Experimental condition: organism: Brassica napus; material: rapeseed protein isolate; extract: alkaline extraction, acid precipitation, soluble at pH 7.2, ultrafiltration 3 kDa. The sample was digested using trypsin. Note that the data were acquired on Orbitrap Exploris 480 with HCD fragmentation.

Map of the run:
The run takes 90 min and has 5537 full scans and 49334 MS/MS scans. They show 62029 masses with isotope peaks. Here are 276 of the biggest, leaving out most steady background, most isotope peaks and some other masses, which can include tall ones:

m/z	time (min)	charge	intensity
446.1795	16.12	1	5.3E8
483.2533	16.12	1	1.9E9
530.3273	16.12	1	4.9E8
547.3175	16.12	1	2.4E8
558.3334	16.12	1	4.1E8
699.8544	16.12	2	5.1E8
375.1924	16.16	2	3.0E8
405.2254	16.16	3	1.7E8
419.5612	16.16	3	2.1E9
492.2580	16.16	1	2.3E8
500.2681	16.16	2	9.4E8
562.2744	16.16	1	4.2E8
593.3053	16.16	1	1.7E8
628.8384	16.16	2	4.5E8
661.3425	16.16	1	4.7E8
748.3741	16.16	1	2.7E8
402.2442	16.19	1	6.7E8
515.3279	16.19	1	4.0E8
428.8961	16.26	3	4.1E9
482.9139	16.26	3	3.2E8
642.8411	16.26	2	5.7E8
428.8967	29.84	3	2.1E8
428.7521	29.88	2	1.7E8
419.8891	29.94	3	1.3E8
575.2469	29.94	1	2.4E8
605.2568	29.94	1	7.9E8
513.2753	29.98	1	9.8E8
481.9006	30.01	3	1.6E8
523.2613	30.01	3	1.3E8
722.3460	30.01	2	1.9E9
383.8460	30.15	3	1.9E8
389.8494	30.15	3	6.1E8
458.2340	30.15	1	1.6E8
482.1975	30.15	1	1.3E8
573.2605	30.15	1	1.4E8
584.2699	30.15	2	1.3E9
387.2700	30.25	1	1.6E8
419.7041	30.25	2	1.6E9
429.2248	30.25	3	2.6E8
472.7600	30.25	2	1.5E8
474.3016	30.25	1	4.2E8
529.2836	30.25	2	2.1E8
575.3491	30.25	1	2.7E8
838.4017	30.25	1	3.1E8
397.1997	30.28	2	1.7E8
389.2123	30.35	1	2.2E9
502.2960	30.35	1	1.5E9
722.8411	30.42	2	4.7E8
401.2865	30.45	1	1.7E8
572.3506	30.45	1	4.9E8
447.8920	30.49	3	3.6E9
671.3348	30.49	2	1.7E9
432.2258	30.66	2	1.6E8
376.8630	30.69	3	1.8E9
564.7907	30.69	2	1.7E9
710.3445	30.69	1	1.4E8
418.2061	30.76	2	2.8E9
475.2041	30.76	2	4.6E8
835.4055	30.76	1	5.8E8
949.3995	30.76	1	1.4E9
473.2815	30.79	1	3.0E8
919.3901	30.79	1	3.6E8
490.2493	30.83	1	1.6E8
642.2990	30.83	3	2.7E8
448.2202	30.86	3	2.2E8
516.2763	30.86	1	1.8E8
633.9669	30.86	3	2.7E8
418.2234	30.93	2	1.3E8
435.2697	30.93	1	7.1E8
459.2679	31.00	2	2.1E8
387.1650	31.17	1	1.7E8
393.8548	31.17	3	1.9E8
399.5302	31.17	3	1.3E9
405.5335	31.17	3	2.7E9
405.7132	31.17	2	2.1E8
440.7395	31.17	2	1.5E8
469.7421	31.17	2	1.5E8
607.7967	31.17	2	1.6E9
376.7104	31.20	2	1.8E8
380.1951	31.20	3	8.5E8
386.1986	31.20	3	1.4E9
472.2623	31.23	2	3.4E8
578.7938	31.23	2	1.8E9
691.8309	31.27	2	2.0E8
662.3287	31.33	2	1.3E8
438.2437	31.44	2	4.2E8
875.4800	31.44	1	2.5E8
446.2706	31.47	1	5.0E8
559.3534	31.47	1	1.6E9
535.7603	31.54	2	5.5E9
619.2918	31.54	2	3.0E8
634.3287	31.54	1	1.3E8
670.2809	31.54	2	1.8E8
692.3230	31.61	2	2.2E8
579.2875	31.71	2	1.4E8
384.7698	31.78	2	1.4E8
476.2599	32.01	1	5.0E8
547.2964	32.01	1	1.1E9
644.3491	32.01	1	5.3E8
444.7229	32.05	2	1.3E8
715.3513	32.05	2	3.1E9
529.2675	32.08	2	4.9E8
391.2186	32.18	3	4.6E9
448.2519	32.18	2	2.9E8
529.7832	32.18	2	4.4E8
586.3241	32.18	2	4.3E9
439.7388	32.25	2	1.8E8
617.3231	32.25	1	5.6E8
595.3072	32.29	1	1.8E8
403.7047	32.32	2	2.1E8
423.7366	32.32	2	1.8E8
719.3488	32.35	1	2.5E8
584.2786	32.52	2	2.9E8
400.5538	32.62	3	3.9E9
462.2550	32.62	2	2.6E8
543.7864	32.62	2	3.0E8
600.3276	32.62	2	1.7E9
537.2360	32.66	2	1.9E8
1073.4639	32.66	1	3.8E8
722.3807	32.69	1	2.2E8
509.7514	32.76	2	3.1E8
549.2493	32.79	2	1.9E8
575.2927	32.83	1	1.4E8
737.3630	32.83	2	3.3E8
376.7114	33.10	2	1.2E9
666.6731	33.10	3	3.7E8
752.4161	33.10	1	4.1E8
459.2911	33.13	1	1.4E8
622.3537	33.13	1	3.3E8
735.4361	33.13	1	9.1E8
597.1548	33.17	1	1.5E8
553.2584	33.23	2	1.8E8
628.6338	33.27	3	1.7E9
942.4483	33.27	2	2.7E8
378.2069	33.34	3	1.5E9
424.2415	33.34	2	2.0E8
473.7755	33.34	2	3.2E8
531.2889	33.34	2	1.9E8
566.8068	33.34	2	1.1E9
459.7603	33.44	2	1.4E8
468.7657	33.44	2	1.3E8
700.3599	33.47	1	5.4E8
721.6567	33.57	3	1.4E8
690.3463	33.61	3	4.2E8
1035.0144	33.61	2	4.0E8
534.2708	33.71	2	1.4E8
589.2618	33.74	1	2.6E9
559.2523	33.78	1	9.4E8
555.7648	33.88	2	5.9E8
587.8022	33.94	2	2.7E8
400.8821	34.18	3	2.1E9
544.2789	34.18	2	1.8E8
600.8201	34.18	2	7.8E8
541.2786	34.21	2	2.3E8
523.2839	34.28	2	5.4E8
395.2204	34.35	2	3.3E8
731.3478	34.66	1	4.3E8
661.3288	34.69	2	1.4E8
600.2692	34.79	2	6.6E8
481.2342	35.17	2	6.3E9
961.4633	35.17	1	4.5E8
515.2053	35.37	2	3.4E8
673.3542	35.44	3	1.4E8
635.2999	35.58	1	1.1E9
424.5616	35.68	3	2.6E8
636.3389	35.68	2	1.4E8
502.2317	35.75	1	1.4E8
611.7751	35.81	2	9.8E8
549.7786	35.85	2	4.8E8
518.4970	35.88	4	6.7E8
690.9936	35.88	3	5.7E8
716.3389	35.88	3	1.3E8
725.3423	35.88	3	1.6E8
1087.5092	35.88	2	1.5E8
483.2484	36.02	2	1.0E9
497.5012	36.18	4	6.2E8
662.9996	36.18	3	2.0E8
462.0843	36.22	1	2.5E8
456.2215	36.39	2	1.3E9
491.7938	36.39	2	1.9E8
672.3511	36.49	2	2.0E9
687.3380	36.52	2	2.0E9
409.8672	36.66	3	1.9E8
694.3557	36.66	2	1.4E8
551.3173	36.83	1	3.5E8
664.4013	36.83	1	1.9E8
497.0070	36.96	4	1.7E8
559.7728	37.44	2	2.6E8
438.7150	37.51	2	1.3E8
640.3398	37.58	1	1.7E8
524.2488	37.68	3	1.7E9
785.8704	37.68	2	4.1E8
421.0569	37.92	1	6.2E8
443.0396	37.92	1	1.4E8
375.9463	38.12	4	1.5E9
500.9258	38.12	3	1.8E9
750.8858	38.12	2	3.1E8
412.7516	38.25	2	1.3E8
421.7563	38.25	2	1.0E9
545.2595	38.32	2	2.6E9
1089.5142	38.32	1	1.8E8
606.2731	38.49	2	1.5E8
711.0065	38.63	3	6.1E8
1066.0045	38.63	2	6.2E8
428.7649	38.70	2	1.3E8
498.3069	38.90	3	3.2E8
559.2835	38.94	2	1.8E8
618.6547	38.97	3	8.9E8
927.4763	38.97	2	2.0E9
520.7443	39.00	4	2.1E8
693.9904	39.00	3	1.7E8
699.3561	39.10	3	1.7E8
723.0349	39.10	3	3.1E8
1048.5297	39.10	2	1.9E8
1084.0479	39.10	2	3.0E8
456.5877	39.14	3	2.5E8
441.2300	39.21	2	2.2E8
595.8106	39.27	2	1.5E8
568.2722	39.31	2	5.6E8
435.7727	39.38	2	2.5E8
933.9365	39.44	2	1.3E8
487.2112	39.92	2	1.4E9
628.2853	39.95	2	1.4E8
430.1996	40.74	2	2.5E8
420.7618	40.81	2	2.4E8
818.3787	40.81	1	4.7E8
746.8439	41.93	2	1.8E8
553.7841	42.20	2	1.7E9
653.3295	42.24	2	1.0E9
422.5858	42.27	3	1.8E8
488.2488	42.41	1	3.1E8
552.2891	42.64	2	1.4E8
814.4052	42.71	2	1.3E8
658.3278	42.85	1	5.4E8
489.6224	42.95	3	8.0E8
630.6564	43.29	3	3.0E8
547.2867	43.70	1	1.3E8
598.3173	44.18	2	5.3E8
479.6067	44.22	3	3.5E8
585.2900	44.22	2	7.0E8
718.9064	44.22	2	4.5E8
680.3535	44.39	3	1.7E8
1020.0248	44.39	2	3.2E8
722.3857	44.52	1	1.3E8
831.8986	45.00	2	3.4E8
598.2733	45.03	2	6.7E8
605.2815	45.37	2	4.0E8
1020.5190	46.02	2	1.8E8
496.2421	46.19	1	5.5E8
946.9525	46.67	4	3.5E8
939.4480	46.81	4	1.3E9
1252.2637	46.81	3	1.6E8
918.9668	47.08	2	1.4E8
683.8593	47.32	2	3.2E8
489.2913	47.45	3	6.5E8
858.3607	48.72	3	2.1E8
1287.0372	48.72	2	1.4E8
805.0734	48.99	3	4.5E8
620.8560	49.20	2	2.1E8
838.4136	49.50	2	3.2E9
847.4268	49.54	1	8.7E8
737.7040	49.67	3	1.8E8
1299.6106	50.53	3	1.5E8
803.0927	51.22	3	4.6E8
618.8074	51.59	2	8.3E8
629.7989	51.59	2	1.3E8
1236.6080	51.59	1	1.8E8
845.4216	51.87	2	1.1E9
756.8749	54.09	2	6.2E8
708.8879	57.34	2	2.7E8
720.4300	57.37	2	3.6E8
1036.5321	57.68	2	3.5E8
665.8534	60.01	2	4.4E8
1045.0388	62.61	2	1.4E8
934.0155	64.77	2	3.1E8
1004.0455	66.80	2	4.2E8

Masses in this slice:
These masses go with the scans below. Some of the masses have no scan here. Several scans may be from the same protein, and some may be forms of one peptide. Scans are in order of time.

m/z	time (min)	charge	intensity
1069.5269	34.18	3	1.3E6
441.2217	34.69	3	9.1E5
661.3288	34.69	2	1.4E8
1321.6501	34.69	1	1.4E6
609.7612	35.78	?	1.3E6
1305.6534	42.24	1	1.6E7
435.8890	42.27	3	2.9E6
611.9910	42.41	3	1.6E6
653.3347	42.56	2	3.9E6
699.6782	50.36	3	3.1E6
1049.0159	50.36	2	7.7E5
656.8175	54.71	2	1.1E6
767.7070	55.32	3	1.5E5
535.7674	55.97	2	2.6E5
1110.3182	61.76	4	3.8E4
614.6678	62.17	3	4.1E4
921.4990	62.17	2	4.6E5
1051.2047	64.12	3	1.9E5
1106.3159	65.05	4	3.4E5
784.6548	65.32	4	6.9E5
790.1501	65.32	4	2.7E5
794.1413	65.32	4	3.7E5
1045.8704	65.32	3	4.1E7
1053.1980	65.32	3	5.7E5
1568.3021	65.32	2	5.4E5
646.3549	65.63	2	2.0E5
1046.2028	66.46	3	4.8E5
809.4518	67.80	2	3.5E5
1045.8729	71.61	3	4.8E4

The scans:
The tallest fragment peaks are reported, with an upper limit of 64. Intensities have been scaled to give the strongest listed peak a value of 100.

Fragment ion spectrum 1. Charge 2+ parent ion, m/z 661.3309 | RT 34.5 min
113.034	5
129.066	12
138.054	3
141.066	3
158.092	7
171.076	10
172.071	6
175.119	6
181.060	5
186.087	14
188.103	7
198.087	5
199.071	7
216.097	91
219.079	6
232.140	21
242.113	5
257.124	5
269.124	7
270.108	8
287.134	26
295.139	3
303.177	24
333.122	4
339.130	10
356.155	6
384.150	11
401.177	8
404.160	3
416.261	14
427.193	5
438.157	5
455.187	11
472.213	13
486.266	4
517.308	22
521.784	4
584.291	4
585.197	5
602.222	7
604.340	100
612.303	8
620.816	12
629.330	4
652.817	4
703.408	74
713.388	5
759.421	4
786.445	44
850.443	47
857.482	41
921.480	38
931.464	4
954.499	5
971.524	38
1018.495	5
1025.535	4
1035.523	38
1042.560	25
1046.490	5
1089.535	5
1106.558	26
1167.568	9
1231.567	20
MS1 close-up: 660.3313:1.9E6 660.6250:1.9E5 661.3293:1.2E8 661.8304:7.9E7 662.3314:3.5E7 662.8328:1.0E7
Leading candidate: TNANAM(+15.99)VSTLAGR (firm, 99%)
Identified fragments:
* 604.340 = y6
* 216.097 = b2
* 703.408 = y7
* 850.443 = y8
* 786.445 = y8-CH4SO
* 857.482 = y9-CH4SO
* 921.480 = y9
* 1035.523 = y10
* 971.524 = y10-CH4SO
* 1106.558 = y11
* 287.134 = b3
* 1042.560 = y11-CH4SO
* 303.177 = y3
* 517.308 = y5
* 232.140 = y2
* 186.087 = internal NA
* 416.261 = y4
* 472.213 = b5
* 129.066 = internal AG
* 384.150 = b4-NH3
* 455.187 = b5-NH3
* 401.177 = b4
* 270.108 = b3-NH3
* 269.124 = b3-H2O
* 188.103 = a2
* 158.092 = y1-NH3
* 199.071 = b2-NH3
* 602.222 = b6-NH3
* 175.119 = y1
* 219.079 = internal AM(+15.99)
* 198.087 = b2-H2O
* 257.124 = internal ANA
* 1089.535 = y11-NH3
* 1018.495 = y10-NH3
* 333.122 = internal NAM(+15.99)
* 652.817 = precursor-NH3^2
* 629.330 = precursor-CH4SO^2
* 404.160 = internal ANAM(+15.99)

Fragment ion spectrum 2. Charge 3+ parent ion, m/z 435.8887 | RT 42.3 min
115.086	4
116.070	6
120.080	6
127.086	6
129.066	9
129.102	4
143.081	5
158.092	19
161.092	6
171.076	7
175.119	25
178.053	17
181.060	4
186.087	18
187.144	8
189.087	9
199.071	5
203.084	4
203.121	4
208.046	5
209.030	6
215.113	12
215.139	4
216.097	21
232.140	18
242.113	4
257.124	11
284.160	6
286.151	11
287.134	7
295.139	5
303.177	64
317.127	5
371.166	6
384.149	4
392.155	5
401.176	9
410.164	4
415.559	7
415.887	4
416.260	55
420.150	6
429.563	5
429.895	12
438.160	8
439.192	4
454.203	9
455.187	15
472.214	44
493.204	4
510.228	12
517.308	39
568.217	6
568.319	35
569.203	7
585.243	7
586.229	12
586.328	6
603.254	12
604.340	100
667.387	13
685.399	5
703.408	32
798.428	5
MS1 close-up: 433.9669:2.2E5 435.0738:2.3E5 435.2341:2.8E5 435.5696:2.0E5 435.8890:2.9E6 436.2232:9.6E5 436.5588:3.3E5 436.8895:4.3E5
Relative to scan 1, the neutral mass is about 16.00 Da lighter. Recurring here: that scan's b5, y1, y2, y3, y4, y5, y6 and y7.
Leading candidate: TNANAMVSTLAGR (firm, 99%)
Identified fragments:
* 604.340 = y6
* 303.177 = y3
* 416.260 = y4
* 472.214 = b5
* 517.308 = y5
* 703.408 = y7
* 175.119 = y1
* 216.097 = b2
* 158.092 = y1-NH3
* 186.087 = internal NA
* 232.140 = y2
* 455.187 = b5-NH3
* 603.254 = b6
* 215.113 = y2-NH3
* 586.229 = b6-NH3
* 286.151 = y3-NH3
* 257.124 = internal ANA
* 454.203 = b5-H2O
* 189.087 = internal ST
* 401.176 = b4
* 129.066 = internal AG
* 187.144 = internal TL-CO
* 171.076 = internal ST-H2O
* 287.134 = b3
* 585.243 = b6-H2O
* 586.328 = y6-H2O
* 161.092 = internal ST-CO
* 371.166 = internal NANA
* 317.127 = internal NAM
* 685.399 = y7-H2O
* 199.071 = b2-NH3
* 203.084 = internal AM
* 384.149 = b4-NH3
* 215.139 = internal TL

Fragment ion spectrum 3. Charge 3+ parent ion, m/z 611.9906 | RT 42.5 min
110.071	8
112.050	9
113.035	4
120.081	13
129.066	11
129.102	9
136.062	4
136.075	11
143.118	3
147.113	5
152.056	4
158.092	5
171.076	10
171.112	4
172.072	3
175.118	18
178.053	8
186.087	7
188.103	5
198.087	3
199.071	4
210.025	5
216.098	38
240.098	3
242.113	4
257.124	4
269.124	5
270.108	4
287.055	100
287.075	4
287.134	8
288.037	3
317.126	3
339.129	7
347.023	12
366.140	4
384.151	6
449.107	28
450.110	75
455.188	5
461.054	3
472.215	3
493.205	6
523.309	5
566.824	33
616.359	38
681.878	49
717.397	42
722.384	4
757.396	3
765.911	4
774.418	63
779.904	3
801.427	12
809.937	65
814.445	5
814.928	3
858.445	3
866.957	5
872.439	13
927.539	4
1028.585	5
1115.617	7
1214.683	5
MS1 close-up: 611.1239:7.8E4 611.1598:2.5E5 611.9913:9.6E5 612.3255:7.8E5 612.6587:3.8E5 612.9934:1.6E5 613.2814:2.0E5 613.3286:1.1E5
Relative to scan 2, the neutral mass is about 528.31 Da heavier. The peaks in common include that scan's b2, b3, b5 and y1.
Leading candidate: TNANAMVSTLAGRTSALR (firm, 99%)
Identified fragments:
* 809.937 = y16^2
* 774.418 = y15^2
* 681.878 = y13^2
* 717.397 = y14^2
* 616.359 = y12^2
* 216.098 = b2
* 566.824 = y11^2
* 175.118 = y1
* 801.427 = y16-NH3^2
* 129.066 = internal AG
* 287.134 = b3
* 1115.617 = y11-NH3
* 186.087 = internal NA
* 384.151 = b4-NH3
* 158.092 = y1-NH3
* 269.124 = b3-H2O
* 188.103 = a2
* 455.188 = b5-NH3
* 866.957 = y17^2
* 814.445 = y8-NH3
* 523.309 = y10^2
* 1028.585 = y10-NH3
* 1214.683 = y12-NH3
* 257.124 = internal ANA
* 199.071 = b2-NH3
* 270.108 = b3-NH3
* 927.539 = y9-NH3
* 765.911 = y15-NH3^2
* 472.215 = b5
* 858.445 = y17-NH3^2
* 317.126 = internal NAM
* 198.087 = b2-H2O

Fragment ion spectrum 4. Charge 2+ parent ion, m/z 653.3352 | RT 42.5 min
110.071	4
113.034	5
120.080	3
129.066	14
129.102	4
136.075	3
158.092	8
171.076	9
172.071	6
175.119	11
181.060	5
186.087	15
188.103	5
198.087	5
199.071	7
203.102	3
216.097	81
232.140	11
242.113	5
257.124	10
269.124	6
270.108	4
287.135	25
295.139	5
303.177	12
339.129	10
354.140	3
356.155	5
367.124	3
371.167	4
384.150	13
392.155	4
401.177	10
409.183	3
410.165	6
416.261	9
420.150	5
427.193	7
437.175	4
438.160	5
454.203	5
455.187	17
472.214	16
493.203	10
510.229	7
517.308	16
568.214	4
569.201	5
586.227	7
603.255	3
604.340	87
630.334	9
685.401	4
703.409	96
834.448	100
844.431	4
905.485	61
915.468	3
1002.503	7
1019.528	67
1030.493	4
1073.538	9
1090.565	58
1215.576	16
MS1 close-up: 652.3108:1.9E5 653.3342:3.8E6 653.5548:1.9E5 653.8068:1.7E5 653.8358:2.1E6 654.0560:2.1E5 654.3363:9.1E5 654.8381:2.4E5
The same neutral mass as scan 2, in a different charge state and at about the same time. The peaks in common include scan 2's b6, y1, y2, y3, y4, y5, y6 and y7.
Leading candidate: TNANAMVSTLAGR (firm, 99%)
Identified fragments:
* 834.448 = y8
* 703.409 = y7
* 604.340 = y6
* 216.097 = b2
* 1019.528 = y10
* 905.485 = y9
* 1090.565 = y11
* 287.135 = b3
* 455.187 = b5-NH3
* 517.308 = y5
* 472.214 = b5
* 186.087 = internal NA
* 129.066 = internal AG
* 384.150 = b4-NH3
* 303.177 = y3
* 232.140 = y2
* 175.119 = y1
* 401.177 = b4
* 257.124 = internal ANA
* 416.261 = y4
* 1073.538 = y11-NH3
* 158.092 = y1-NH3
* 586.227 = b6-NH3
* 1002.503 = y10-NH3
* 199.071 = b2-NH3
* 269.124 = b3-H2O
* 188.103 = a2
* 198.087 = b2-H2O
* 454.203 = b5-H2O
* 270.108 = b3-NH3
* 371.167 = internal NANA
* 685.401 = y7-H2O
* 603.255 = b6

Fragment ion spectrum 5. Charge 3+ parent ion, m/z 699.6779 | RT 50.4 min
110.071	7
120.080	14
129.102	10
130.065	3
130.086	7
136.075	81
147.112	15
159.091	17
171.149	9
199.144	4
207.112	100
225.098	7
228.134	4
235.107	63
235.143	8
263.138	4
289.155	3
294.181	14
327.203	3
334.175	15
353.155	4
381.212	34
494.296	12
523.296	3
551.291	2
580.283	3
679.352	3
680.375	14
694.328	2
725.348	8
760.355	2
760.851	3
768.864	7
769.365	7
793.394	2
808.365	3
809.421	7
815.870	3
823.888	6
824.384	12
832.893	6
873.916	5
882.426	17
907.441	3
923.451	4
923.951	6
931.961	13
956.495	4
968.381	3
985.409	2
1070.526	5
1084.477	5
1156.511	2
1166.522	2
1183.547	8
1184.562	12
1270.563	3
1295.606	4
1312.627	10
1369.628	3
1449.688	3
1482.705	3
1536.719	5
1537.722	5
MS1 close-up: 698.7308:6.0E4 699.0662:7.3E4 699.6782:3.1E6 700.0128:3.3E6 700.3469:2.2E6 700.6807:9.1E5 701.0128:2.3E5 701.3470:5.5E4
Leading candidate: AYVVQSHQNNFEWISFK (firm, 99%)
Identified fragments:
* 207.112 = a2
* 136.075 = imm(Y)
* 235.107 = b2
* 381.212 = y3
* 159.091 = imm(W)
* 882.426 = y14^2
* 334.175 = b3
* 147.112 = y1
* 120.080 = imm(F)
* 294.181 = y2
* 680.375 = y5
* 931.961 = y15^2
* 494.296 = y4
* 1184.562 = y9
* 824.384 = y13-NH3^2
* 129.102 = y1-H2O
* 1312.627 = y10
* 171.149 = internal VV-CO
* 235.143 = internal YV-CO
* 725.348 = y11^2
* 809.421 = y6
* 769.365 = y12^2 isotope
* 110.071 = imm(H)
* 768.864 = y12^2
* 225.098 = internal SH
* 130.086 = y1-NH3
* 832.893 = y13^2
* 823.888 = y13-H2O^2
* 923.951 = y15-NH3^2 isotope
* 873.916 = y14-NH3^2
* 1537.722 = y12 isotope
* 1070.526 = y8
* 1536.719 = y12
* 1295.606 = y10-NH3
* 353.155 = internal QSH
* 923.451 = y15-NH3^2
* 228.134 = internal VQ
* 199.144 = internal VV
* 263.138 = internal YV
* 327.203 = internal VVQ
* 1449.688 = y11
* 760.851 = y12-NH3^2 isotope
* 760.355 = y12-NH3^2

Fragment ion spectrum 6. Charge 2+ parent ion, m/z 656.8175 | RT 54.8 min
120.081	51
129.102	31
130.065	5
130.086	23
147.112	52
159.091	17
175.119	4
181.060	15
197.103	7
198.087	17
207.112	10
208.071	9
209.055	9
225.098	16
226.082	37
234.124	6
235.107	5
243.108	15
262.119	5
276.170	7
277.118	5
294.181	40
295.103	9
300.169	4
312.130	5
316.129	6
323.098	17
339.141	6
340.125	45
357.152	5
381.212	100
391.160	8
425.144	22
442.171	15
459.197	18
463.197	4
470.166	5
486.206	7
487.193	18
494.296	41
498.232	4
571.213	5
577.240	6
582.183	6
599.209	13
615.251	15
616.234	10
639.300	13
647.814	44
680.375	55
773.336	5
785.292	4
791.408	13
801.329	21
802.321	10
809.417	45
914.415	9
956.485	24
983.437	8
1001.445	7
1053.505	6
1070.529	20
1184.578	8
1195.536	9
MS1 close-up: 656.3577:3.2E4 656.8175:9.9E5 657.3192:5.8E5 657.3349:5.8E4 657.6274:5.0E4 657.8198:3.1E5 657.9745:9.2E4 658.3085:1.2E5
Against scan 5, the neutral mass is about 784.39 Da lighter. Shared peaks include scan 5's y1, y2, y3, y4, y5, y6, y8 and y9.
Leading candidate: QNNFEWISFK (firm, 99%)
Identified fragments:
* 381.212 = y3
* 680.375 = y5
* 147.112 = y1
* 120.081 = imm(F)
* 340.125 = b3-NH3
* 809.417 = y6
* 647.814 = precursor-H2O^2
* 494.296 = y4
* 294.181 = y2
* 226.082 = b2-NH3
* 129.102 = y1-H2O
* 956.485 = y7
* 130.086 = y1-NH3
* 801.329 = b6-H2O
* 1070.529 = y8
* 487.193 = b4-NH3
* 159.091 = imm(W)
* 225.098 = b2-H2O
* 615.251 = b5-H2O
* 243.108 = b2
* 791.408 = y6-H2O
* 207.112 = internal SF-CO
* 802.321 = b6-NH3
* 616.234 = b5-NH3
* 914.415 = b7-H2O
* 1184.578 = y9
* 391.160 = internal NFE
* 276.170 = y2-H2O
* 486.206 = b4-H2O
* 1001.445 = b8-H2O
* 234.124 = internal NF-CO
* 577.240 = internal NFEW
* 339.141 = b3-H2O
* 1053.505 = y8-NH3
* 316.129 = internal EW
* 357.152 = b3
* 235.107 = internal SF
* 277.118 = internal FE
* 262.119 = internal NF
* 300.169 = internal WI
* 463.197 = internal FEW

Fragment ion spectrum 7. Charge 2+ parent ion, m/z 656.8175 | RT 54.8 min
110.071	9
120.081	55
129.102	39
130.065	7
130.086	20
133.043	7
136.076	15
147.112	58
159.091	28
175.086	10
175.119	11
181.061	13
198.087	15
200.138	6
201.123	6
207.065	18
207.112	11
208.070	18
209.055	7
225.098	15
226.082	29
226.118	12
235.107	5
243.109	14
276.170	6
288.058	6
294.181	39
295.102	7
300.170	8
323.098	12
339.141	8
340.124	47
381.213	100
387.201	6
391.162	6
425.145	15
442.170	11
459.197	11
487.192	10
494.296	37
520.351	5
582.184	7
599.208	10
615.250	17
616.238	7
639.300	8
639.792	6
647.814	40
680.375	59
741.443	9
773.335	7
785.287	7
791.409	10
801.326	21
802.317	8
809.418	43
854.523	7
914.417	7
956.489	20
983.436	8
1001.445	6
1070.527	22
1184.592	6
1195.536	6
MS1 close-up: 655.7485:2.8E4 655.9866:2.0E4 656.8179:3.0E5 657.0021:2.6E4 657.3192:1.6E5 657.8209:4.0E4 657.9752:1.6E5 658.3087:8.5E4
The same precursor as scan 6 and at about the same time. Recurring here: that scan's y1, y2, y3, y4, y5, y6, y7 and y8.
Leading candidate: QNNFEWISFK (firm, 99%)
Identified fragments:
* 381.213 = y3
* 680.375 = y5
* 147.112 = y1
* 120.081 = imm(F)
* 340.124 = b3-NH3
* 809.418 = y6
* 647.814 = precursor-H2O^2
* 294.181 = y2
* 129.102 = y1-H2O
* 494.296 = y4
* 226.082 = b2-NH3
* 159.091 = imm(W)
* 1070.527 = y8
* 801.326 = b6-H2O
* 130.086 = y1-NH3
* 956.489 = y7
* 615.250 = b5-H2O
* 225.098 = b2-H2O
* 243.109 = b2
* 207.112 = internal SF-CO
* 487.192 = b4-NH3
* 791.409 = y6-H2O
* 802.317 = b6-NH3
* 339.141 = b3-H2O
* 300.170 = internal WI
* 616.238 = b5-NH3
* 914.417 = b7-H2O
* 391.162 = internal NFE
* 1001.445 = b8-H2O
* 387.201 = internal WIS
* 276.170 = y2-H2O
* 201.123 = internal IS
* 235.107 = internal SF

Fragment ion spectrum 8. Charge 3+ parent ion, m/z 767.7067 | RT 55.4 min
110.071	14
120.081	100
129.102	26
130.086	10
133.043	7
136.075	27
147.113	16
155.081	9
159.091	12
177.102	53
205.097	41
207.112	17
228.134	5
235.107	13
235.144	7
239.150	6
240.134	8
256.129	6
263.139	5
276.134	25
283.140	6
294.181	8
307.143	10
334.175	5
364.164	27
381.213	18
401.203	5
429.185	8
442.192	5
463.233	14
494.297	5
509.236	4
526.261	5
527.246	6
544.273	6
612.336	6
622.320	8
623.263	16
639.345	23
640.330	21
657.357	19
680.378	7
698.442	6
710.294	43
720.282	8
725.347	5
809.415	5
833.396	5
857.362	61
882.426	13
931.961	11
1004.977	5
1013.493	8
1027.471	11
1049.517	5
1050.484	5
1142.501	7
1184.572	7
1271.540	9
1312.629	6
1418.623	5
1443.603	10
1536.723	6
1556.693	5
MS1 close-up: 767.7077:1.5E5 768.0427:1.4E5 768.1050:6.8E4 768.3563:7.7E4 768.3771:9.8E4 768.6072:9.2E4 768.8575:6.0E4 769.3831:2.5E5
Compared with scan 5, this peptide measures about 204.09 Da heavier. Shared peaks include that scan's y5, y6, y9, y10, y11^2, y12, y14^2 and y15^2.
Leading candidate: GFAYVVQSHQNNFEWISFK (firm, 99%)
Identified fragments:
* 120.081 = imm(F)
* 177.102 = a2
* 205.097 = b2
* 136.075 = imm(Y)
* 129.102 = y1-H2O
* 276.134 = b3
* 381.213 = y3
* 207.112 = internal AY-CO
* 147.113 = y1
* 110.071 = imm(H)
* 235.107 = internal AY
* 882.426 = y14^2
* 159.091 = imm(W)
* 931.961 = y15^2
* 130.086 = y1-NH3
* 294.181 = y2
* 1013.493 = y16^2
* 1184.572 = y9
* 235.144 = internal YV-CO
* 680.378 = y5
* 1312.629 = y10
* 1536.723 = y12
* 228.134 = internal VQ
* 725.347 = y11^2
* 494.297 = y4
* 334.175 = internal AYV
* 263.139 = internal YV
* 1004.977 = y16-NH3^2
* 809.415 = y6

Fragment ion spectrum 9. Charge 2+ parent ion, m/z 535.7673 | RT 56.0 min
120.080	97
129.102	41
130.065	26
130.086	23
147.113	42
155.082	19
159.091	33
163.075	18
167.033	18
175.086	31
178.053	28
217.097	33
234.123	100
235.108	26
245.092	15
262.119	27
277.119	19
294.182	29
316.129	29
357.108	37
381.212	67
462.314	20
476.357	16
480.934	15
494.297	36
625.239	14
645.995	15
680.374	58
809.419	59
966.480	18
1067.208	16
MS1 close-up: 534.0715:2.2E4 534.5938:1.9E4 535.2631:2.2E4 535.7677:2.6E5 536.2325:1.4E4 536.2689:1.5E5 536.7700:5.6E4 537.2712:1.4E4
Relative to scan 6, the neutral mass is about 242.10 Da lighter. The peaks in common include that scan's y1, y2, y3, y4, y5 and y6.
Leading candidate: NFEWISFK (firm, 99%)
Identified fragments:
* 234.123 = a2
* 120.080 = imm(F)
* 381.212 = y3
* 809.419 = y6
* 680.374 = y5
* 147.113 = y1
* 129.102 = y1-H2O
* 494.297 = y4
* 159.091 = imm(W)
* 217.097 = internal SF-H2O
* 316.129 = internal EW
* 294.182 = y2
* 262.119 = b2
* 235.108 = internal SF
* 130.086 = y1-NH3
* 277.119 = internal FE
* 245.092 = b2-NH3

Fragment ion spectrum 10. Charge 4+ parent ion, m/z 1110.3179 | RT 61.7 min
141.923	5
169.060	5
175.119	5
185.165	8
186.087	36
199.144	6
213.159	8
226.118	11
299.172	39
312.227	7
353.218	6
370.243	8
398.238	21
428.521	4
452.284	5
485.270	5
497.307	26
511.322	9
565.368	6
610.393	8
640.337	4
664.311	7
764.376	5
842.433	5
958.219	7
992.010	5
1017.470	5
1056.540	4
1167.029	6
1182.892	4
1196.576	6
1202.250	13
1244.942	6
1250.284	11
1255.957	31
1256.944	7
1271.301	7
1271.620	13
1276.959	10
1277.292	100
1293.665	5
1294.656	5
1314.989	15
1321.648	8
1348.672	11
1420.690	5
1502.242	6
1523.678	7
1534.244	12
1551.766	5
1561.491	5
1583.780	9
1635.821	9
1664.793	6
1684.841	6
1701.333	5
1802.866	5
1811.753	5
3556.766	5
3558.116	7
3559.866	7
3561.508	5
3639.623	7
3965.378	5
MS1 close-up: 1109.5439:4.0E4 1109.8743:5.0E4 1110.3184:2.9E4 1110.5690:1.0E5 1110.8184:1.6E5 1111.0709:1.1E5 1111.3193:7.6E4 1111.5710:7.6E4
Leading candidate: GQLVVIPQGFAYVVQSHQNNFEWISFKTNANAM(+15.99)VSTLAGR (good, 90%)
Identified fragments:
* 299.172 = b3
* 186.087 = b2
* 497.307 = b5
* 398.238 = b4
* 1276.959 = y34^3
* 1321.648 = y13
* 370.243 = a4
* 610.393 = b6
* 312.227 = internal LVV
* 664.311 = internal PQGFAY
* 1664.793 = y29^2
* 842.433 = y16^2
* 169.060 = b2-NH3
* 992.010 = y18^2
* 175.119 = y1
* 1182.892 = y31^3
* 1056.540 = y19^2

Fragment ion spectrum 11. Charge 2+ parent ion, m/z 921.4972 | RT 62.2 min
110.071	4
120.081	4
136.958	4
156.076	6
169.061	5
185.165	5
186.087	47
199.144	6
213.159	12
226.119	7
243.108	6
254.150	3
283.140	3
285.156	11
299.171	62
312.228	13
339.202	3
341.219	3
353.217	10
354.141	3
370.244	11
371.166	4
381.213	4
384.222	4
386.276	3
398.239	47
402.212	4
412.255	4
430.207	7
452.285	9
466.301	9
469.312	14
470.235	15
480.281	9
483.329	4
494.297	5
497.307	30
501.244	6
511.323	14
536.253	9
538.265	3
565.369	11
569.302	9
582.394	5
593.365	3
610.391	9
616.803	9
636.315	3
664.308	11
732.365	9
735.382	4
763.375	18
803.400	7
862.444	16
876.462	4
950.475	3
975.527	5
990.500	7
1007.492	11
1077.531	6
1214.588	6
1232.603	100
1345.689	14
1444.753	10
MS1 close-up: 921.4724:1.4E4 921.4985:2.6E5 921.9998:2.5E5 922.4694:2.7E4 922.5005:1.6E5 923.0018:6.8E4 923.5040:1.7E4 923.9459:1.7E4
Against scan 10, this peptide measures about 2596.26 Da lighter. Shared peaks include that scan's b2, b3, b4, b5 and b6.
Leading candidate: GQLVVIPQGFAYVVQSH (firm, 99%)
Identified fragments:
* 1232.603 = y11
* 299.171 = b3
* 186.087 = b2
* 398.239 = b4
* 497.307 = b5
* 470.235 = y4
* 469.312 = a5
* 1345.689 = y12
* 312.228 = internal LVV
* 213.159 = internal LV
* 664.308 = internal PQGFAY
* 370.244 = a4
* 1007.492 = y9
* 1444.753 = y13
* 732.365 = y6
* 480.281 = b5-NH3
* 569.302 = y5
* 616.803 = y11^2
* 610.391 = b6
* 430.207 = internal PQGF
* 803.400 = y7
* 226.119 = internal PQ
* 156.076 = y1
* 1214.588 = y11-H2O
* 243.108 = y2
* 199.144 = internal VV
* 501.244 = internal PQGFA
* 169.061 = b2-NH3
* 582.394 = a6
* 185.165 = internal LV-CO
* 120.081 = imm(F)
* 371.166 = y3
* 381.213 = b4-NH3
* 110.071 = imm(H)
* 283.140 = internal PQG
* 950.475 = y8
* 354.141 = y3-NH3
* 593.365 = b6-NH3
* 341.219 = internal QLV
* 339.202 = internal IPQ

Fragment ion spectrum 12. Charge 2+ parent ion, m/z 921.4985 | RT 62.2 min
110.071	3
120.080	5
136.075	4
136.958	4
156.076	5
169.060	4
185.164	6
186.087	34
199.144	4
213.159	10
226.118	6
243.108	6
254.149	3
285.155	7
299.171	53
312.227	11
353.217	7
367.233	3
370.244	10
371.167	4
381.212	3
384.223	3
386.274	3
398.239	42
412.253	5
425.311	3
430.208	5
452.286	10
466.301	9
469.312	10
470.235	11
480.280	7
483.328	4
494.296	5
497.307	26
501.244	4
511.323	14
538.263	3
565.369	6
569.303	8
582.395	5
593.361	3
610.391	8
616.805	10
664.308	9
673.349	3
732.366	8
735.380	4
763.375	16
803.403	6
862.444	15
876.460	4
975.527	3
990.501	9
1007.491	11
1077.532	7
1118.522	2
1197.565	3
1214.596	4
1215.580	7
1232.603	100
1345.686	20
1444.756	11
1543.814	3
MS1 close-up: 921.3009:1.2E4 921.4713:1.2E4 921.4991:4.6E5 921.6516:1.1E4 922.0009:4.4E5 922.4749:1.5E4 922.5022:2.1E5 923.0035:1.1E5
The same precursor as scan 11 and at about the same time. The peaks in common include scan 11's y5, y6, y7, y9, y11, y11^2, y12 and y13.
Leading candidate: GQLVVIPQGFAYVVQSH (firm, 99%)
Identified fragments:
* 1232.603 = y11
* 299.171 = b3
* 398.239 = b4
* 186.087 = b2
* 497.307 = b5
* 1345.686 = y12
* 470.235 = y4
* 312.227 = internal LVV
* 1444.756 = y13
* 1007.491 = y9
* 370.244 = a4
* 213.159 = internal LV
* 616.805 = y11^2
* 469.312 = a5
* 664.308 = internal PQGFAY
* 610.391 = b6
* 732.366 = y6
* 569.303 = y5
* 480.280 = b5-NH3
* 1215.580 = y11-NH3
* 185.164 = internal LV-CO
* 243.108 = y2
* 803.403 = y7
* 226.118 = internal PQ
* 156.076 = y1
* 430.208 = internal PQGF
* 582.395 = a6
* 120.080 = imm(F)
* 371.167 = y3
* 1214.596 = y11-H2O
* 169.060 = b2-NH3
* 136.075 = imm(Y)
* 199.144 = internal VV
* 501.244 = internal PQGFA
* 673.349 = y12^2
* 381.212 = b4-NH3
* 110.071 = imm(H)
* 425.311 = internal LVVI
* 1543.814 = y14
* 593.361 = b6-NH3
* 1118.522 = y10-NH3

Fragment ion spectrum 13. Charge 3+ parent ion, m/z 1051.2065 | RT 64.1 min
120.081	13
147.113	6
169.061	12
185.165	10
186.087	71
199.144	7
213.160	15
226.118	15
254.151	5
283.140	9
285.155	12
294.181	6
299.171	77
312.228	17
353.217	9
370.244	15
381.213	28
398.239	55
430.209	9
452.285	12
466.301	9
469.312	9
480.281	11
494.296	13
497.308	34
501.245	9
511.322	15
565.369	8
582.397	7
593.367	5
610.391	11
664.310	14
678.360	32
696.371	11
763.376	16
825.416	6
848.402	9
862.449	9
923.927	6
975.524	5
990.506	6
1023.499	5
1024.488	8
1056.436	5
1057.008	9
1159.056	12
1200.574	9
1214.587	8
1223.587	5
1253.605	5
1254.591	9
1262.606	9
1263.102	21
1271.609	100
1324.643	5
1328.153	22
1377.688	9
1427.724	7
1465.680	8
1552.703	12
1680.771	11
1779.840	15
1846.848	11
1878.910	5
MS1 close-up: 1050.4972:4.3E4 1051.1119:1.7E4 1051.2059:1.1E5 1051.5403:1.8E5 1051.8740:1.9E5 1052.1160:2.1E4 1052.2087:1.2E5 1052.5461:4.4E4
Relative to scan 10, this peptide measures about 1286.64 Da lighter. Shared peaks include scan 10's b2, b3, b4, b5 and b6.
Leading candidate: GQLVVIPQGFAYVVQSHQNNFEW(+15.99)ISFK (good, 90%)
Identified fragments:
* 1271.609 = y21^2
* 299.171 = b3
* 186.087 = b2
* 398.239 = b4
* 497.308 = b5
* 678.360 = y5-H2O
* 381.213 = y3
* 1328.153 = y22^2
* 1263.102 = y21-NH3^2
* 312.228 = internal LVV
* 1779.840 = y14
* 213.160 = internal LV
* 226.118 = internal PQ
* 370.244 = a4
* 664.310 = internal PQGFAY
* 494.296 = y4
* 120.081 = imm(F)
* 169.061 = b2-NH3
* 1159.056 = y19^2
* 1552.703 = y12
* 696.371 = y5
* 1680.771 = y13
* 480.281 = b5-NH3
* 610.391 = b6
* 185.165 = internal LV-CO
* 1262.606 = y21-H2O^2
* 501.245 = internal PQGFA
* 430.209 = internal PQGF
* 1377.688 = y23^2
* 469.312 = a5
* 283.140 = internal PQG
* 1057.008 = y17^2
* 1200.574 = y9
* 1465.680 = y11
* 199.144 = internal VV
* 582.397 = a6
* 294.181 = y2
* 147.113 = y1
* 825.416 = y6
* 1878.910 = y15
* 593.367 = b6-NH3

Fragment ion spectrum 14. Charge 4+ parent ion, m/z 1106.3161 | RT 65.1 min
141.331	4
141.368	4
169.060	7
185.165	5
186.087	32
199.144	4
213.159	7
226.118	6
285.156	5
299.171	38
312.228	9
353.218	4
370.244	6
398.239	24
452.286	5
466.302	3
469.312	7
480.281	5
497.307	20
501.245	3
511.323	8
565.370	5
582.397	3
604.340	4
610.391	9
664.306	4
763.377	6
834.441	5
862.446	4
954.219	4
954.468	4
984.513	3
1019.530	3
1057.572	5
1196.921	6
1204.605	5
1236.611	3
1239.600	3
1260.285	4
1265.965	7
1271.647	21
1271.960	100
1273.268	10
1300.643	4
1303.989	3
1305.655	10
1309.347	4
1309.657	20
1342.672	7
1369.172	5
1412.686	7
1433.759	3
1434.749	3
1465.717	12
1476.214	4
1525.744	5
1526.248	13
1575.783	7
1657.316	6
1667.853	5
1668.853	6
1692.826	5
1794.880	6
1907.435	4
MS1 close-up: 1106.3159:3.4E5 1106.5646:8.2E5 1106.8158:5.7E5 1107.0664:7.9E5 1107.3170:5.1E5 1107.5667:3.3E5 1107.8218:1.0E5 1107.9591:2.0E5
Against scan 10, this peptide measures about 16.01 Da lighter. Shared peaks include that scan's b2, b3, b4, b5 and b6. Moved by the same mass: scan 10's y13 to 1305.655.
Leading candidate: GQLVVIPQGFAYVVQSHQNNFEWISFKTNANAMVSTLAGR (good, 90%)
Identified fragments:
* 299.171 = b3
* 186.087 = b2
* 398.239 = b4
* 497.307 = b5
* 1526.248 = y27^2 isotope
* 1305.655 = y13
* 610.391 = b6
* 312.228 = internal LVV
* 169.060 = b2-NH3
* 469.312 = a5
* 370.244 = a4
* 1668.853 = y16 isotope
* 1204.605 = y12
* 834.441 = y8
* 1525.744 = y27^2
* 1667.853 = y16
* 480.281 = b5-NH3
* 664.306 = internal PQGFAY
* 1476.214 = y26^2
* 604.340 = y6
* 501.245 = internal PQGFA
* 1019.530 = y10
* 582.397 = a6
* 1433.759 = y14

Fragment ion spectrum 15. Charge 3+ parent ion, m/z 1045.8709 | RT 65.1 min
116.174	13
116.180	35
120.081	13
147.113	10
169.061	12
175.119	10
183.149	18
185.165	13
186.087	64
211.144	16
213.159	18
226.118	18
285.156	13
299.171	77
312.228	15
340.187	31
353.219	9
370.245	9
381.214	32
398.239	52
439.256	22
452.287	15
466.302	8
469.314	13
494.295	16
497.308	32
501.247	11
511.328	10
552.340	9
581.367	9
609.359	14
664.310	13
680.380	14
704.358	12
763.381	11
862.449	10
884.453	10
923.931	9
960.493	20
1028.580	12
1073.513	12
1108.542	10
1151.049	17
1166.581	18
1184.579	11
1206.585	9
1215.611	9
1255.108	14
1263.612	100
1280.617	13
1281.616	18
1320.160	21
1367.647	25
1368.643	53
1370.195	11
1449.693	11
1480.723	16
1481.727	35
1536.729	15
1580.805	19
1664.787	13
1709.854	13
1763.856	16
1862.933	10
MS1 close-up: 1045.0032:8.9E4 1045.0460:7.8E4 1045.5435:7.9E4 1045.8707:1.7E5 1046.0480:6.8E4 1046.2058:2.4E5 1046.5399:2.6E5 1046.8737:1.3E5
Against scan 13, this peptide measures about 16.01 Da lighter. Shared peaks include scan 13's b2, b3, b4, b5, y1, y3 and y4. Shifted by that mass: scan 13's y5 to 680.380, y9 to 1184.579, y11 to 1449.693, y12 to 1536.729, y13 to 1664.787.
Leading candidate: GQLVVIPQGFAYVVQSHQNNFEWISFK (firm, 99%)
Identified fragments:
* 1263.612 = y21^2
* 299.171 = b3
* 186.087 = b2
* 398.239 = b4
* 381.214 = y3
* 497.308 = b5
* 1320.160 = y22^2
* 183.149 = internal IP-CO
* 213.159 = internal LV
* 1166.581 = y9-H2O
* 226.118 = internal PQ
* 1151.049 = y19^2
* 211.144 = internal IP
* 494.295 = y4
* 1763.856 = y14
* 1536.729 = y12
* 312.228 = internal LVV
* 1255.108 = y21-NH3^2
* 680.380 = y5
* 469.314 = a5
* 1664.787 = y13
* 185.165 = internal LV-CO
* 664.310 = internal PQGFAY
* 120.081 = imm(F)
* 169.061 = b2-NH3
* 1184.579 = y9
* 1449.693 = y11
* 501.247 = internal PQGFA
* 147.113 = y1
* 1862.933 = y15
* 370.245 = a4
* 1206.585 = y20-NH3^2

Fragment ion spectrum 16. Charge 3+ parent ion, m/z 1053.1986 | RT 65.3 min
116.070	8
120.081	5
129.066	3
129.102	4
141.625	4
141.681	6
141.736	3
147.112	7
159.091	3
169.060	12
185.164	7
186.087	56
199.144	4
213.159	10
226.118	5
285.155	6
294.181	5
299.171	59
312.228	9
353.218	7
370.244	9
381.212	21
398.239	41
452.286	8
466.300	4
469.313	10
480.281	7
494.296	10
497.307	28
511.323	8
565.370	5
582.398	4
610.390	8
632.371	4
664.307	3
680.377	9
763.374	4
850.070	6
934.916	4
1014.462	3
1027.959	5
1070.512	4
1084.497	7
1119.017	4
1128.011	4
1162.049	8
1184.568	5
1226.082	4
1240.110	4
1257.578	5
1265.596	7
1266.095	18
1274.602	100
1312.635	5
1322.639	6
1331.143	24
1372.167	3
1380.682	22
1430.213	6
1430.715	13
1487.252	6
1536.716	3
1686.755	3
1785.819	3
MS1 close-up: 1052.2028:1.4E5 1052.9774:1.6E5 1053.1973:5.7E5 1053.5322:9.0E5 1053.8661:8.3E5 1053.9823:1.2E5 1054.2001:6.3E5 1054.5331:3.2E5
Leading candidate: unknown

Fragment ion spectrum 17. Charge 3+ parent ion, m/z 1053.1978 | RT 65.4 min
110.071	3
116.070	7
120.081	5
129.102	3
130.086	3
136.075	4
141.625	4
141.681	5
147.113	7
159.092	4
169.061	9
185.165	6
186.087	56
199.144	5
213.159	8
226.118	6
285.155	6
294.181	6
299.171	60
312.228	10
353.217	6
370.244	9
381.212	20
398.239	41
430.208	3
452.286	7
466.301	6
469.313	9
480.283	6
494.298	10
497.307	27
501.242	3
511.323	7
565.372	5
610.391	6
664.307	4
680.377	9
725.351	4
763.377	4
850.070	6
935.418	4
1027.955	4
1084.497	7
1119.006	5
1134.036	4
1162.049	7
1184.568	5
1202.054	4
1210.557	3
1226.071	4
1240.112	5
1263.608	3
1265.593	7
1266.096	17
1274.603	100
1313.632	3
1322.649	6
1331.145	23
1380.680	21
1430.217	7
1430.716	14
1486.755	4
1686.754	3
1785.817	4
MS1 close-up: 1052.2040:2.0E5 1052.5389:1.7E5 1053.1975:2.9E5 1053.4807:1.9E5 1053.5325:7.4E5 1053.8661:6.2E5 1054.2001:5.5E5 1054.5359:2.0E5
Leading candidate: unknown

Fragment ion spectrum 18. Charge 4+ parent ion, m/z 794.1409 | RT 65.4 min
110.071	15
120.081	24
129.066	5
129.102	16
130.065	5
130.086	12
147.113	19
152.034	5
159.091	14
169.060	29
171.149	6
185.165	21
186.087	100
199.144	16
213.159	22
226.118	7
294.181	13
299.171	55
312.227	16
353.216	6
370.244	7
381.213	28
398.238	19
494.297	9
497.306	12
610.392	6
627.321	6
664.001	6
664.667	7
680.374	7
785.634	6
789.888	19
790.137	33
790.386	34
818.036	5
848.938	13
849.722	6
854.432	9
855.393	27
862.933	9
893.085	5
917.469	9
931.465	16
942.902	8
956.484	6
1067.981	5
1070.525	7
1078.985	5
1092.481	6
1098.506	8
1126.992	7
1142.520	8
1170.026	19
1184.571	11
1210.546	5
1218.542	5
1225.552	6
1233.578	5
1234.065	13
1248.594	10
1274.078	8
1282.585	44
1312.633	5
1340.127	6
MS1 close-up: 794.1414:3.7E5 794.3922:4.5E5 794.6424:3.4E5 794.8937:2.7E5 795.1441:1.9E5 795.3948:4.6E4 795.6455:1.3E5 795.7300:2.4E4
Leading candidate: not identified

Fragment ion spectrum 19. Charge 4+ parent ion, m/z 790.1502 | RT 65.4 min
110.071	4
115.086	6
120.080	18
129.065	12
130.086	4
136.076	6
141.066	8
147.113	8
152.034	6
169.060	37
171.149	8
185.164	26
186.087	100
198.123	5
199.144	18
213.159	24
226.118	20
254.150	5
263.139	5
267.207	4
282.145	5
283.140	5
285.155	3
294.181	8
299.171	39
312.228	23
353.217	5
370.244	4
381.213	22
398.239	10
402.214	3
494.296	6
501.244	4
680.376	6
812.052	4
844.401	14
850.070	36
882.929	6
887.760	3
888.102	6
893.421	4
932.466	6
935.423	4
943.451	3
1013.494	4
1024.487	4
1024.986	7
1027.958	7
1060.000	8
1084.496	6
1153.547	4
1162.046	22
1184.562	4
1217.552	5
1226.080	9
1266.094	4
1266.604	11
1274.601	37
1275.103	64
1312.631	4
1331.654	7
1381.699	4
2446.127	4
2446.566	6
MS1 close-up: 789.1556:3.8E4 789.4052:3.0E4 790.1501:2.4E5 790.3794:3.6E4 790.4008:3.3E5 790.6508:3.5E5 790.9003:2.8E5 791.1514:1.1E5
Leading candidate: no confident match

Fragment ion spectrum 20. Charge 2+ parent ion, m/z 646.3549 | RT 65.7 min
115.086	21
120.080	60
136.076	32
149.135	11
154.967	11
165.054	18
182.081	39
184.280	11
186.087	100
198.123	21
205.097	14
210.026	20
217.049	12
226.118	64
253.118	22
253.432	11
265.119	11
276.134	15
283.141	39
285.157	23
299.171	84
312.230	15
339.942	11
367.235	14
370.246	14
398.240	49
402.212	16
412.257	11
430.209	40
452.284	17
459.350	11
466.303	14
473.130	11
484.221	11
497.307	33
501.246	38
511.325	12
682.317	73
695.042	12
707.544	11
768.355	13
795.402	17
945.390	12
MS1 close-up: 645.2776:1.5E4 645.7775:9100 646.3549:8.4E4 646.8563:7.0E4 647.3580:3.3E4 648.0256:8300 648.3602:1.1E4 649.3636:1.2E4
Compared with scan 11, the neutral mass is about 550.28 Da lighter. Shared peaks include scan 11's b2, b3, b4 and b5. Moved by the same mass: scan 11's y6 to 182.081 (y1 here), y7 to 253.118 (y2 here), y11 to 682.317 (y6 here), y12 to 795.402 (y7 here).
Leading candidate: GQLVVIPQGFAY (firm, 99%)
Identified fragments:
* 186.087 = b2
* 299.171 = b3
* 682.317 = y6
* 226.118 = internal PQ
* 120.080 = imm(F)
* 398.240 = b4
* 430.209 = internal PQGF
* 182.081 = y1
* 283.141 = internal PQG
* 501.246 = internal PQGFA
* 497.307 = b5
* 136.076 = imm(Y)
* 253.118 = y2
* 198.123 = internal PQ-CO
* 795.402 = y7
* 276.134 = internal GFA
* 312.230 = internal LVV
* 205.097 = internal GF
* 370.246 = a4

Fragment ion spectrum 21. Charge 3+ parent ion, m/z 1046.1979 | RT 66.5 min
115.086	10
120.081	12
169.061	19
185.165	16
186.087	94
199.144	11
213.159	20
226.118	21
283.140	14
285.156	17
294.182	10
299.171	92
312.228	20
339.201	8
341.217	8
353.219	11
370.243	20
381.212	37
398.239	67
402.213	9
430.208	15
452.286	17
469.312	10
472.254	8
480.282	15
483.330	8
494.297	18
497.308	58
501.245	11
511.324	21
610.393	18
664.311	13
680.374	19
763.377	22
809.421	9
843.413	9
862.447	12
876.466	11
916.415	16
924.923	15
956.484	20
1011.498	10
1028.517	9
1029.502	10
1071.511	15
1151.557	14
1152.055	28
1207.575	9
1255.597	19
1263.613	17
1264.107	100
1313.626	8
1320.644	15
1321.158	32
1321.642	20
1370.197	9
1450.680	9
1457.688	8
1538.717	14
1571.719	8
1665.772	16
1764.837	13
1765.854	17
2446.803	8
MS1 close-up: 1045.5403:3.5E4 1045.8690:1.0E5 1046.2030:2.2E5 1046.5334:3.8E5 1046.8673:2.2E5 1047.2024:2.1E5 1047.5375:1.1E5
Relative to scan 15, this peptide measures about 0.98 Da heavier. Shared peaks include scan 15's b2, b3, b4, b5, y3, y4 and y5. Moved by the same mass, divided by the ion's charge: that scan's y11 to 1450.680, y13 to 1665.772, y14 to 1764.837, y19^2 to 1151.557, y21^2 to 1264.107.
Leading candidate: GQLVVIPQGFAYVVQSHQNN(+0.98)FEWISFK (good, 95%)
Identified fragments:
* 1264.107 = y21^2
* 186.087 = b2
* 299.171 = b3
* 398.239 = b4
* 497.308 = b5
* 381.212 = y3
* 1152.055 = y19^2 isotope
* 226.118 = internal PQ
* 956.484 = y7
* 370.243 = a4
* 312.228 = internal LVV
* 213.159 = internal LV
* 680.374 = y5
* 169.061 = b2-NH3
* 1255.597 = y21-NH3^2
* 610.393 = b6
* 494.297 = y4
* 1765.854 = y14 isotope
* 1665.772 = y13
* 185.165 = internal LV-CO
* 430.208 = internal PQGF
* 480.282 = b5-NH3
* 1320.644 = y22^2
* 1071.511 = y8
* 1151.557 = y19^2
* 283.140 = internal PQG
* 1764.837 = y14
* 664.311 = internal PQGFAY
* 120.081 = imm(F)
* 501.245 = internal PQGFA
* 199.144 = internal VV
* 294.182 = y2
* 469.312 = a5
* 809.421 = y6
* 1450.680 = y11
* 1370.197 = y23^2
* 341.217 = internal QLV
* 1313.626 = y10
* 339.201 = internal IPQ

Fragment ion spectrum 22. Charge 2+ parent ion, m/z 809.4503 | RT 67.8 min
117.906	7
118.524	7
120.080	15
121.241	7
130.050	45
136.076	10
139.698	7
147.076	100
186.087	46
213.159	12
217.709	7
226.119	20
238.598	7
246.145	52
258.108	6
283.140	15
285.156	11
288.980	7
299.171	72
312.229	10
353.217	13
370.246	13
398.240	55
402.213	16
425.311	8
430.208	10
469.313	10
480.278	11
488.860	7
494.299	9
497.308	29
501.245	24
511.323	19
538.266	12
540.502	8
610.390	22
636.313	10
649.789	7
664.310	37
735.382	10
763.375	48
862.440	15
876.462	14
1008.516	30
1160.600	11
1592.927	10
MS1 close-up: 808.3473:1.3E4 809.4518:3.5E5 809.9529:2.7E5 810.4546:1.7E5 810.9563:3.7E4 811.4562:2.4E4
Compared with scan 11, this peptide measures about 224.09 Da lighter. The peaks in common include scan 11's b2, b3, b4, b5 and b6. Shifted by that mass: that scan's y3 to 147.076 (y1 here), y4 to 246.145 (y2 here), y11 to 1008.516 (y9 here).
Leading candidate: GQLVVIPQGFAYVVQ (firm, 99%)
Identified fragments:
* 147.076 = y1
* 299.171 = b3
* 398.240 = b4
* 246.145 = y2
* 186.087 = b2
* 130.050 = y1-NH3
* 664.310 = internal PQGFAY
* 1008.516 = y9
* 497.308 = b5
* 501.245 = internal PQGFA
* 610.390 = b6
* 226.119 = internal PQ
* 283.140 = internal PQG
* 120.080 = imm(F)
* 370.246 = a4
* 213.159 = internal LV
* 480.278 = b5-NH3
* 136.076 = imm(Y)
* 430.208 = internal PQGF
* 469.313 = a5
* 312.229 = internal LVV
* 425.311 = internal LVVI

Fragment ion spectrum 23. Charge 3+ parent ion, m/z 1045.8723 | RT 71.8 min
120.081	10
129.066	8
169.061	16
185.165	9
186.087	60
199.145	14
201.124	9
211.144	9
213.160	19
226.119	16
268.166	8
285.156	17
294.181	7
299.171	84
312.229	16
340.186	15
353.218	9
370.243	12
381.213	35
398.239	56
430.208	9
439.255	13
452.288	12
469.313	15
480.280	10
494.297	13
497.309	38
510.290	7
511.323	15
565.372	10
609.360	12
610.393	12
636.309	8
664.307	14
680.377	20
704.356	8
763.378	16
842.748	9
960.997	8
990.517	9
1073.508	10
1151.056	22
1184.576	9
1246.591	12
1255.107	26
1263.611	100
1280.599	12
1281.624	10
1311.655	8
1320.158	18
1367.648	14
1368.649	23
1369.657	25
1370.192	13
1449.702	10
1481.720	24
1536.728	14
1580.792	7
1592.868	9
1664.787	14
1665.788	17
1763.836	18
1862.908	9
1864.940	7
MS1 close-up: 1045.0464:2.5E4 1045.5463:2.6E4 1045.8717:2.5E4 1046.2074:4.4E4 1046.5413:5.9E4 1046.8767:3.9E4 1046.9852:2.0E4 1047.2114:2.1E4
Same precursor as scan 15, but 7 min later. Recurring here: scan 15's y11, y12, y13, y14, y15, y19^2, y21^2 and y22^2.
Leading candidate: GQLVVIPQGFAYVVQSHQNNFEWISFK (firm, 99%)
Identified fragments:
* 1263.611 = y21^2
* 299.171 = b3
* 186.087 = b2
* 398.239 = b4
* 497.309 = b5
* 381.213 = y3
* 1255.107 = y21-NH3^2
* 1151.056 = y19^2
* 680.377 = y5
* 213.160 = internal LV
* 1320.158 = y22^2
* 1763.836 = y14
* 1665.788 = y13 isotope
* 312.229 = internal LVV
* 169.061 = b2-NH3
* 226.119 = internal PQ
* 469.313 = a5
* 199.145 = internal VV
* 1536.728 = y12
* 664.307 = internal PQGFAY
* 1664.787 = y13
* 494.297 = y4
* 370.243 = a4
* 610.393 = b6
* 480.280 = b5-NH3
* 120.081 = imm(F)
* 1449.702 = y11
* 201.124 = internal IS
* 430.208 = internal PQGF
* 1184.576 = y9
* 1862.908 = y15
* 185.165 = internal LV-CO
* 211.144 = internal IP
* 1311.655 = y22-NH3^2
* 294.181 = y2

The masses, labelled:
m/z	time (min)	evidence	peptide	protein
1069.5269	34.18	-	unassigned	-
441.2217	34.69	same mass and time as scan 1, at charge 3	TNANAM(+15.99)VSTLAGR	CRU1
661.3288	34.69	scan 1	TNANAM(+15.99)VSTLAGR	CRU1
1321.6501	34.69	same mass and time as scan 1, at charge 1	TNANAM(+15.99)VSTLAGR	CRU1
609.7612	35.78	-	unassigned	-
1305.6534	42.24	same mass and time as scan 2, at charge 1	TNANAMVSTLAGR	CRU1
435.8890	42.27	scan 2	TNANAMVSTLAGR	CRU1
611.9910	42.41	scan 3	TNANAMVSTLAGRTSALR	CRU1
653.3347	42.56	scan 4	TNANAMVSTLAGR	CRU1
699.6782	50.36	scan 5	AYVVQSHQNNFEWISFK	CRU1
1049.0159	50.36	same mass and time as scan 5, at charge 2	AYVVQSHQNNFEWISFK	CRU1
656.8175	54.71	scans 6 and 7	QNNFEWISFK	CRU1
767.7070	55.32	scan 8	GFAYVVQSHQNNFEWISFK	CRU1
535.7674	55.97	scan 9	NFEWISFK	CRU1
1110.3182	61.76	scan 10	GQLVVIPQGFAYVVQSHQNNFEWISFKTNANAM(+15.99)VSTLAGR	CRU1
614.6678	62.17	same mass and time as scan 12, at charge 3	GQLVVIPQGFAYVVQSH	CRU1
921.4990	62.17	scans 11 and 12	GQLVVIPQGFAYVVQSH	CRU1
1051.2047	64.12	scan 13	GQLVVIPQGFAYVVQSHQNNFEW(+15.99)ISFK	CRU1
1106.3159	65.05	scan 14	GQLVVIPQGFAYVVQSHQNNFEWISFKTNANAMVSTLAGR	CRU1
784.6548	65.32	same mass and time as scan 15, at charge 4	GQLVVIPQGFAYVVQSHQNNFEWISFK	CRU1
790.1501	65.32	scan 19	unassigned	-
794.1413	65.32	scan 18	unassigned	-
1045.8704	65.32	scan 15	GQLVVIPQGFAYVVQSHQNNFEWISFK	CRU1
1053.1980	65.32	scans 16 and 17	unassigned	-
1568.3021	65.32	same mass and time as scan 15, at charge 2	GQLVVIPQGFAYVVQSHQNNFEWISFK	CRU1
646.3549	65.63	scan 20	GQLVVIPQGFAY	CRU1
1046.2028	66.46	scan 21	GQLVVIPQGFAYVVQSHQNN(+0.98)FEWISFK	CRU1
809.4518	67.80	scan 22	GQLVVIPQGFAYVVQ	CRU1
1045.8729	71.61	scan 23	GQLVVIPQGFAYVVQSHQNNFEWISFK	CRU1

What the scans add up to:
- Scans 1, 2, 3, 4, 5, 6, 7, 8, 9, 10, 11, 12, 13, 14, 15, 20, 21, 22 and 23: 11 peptides of Cruciferin CRU1 (CRU1, P33525). These scans cover residues 418-462 of its 509 residues.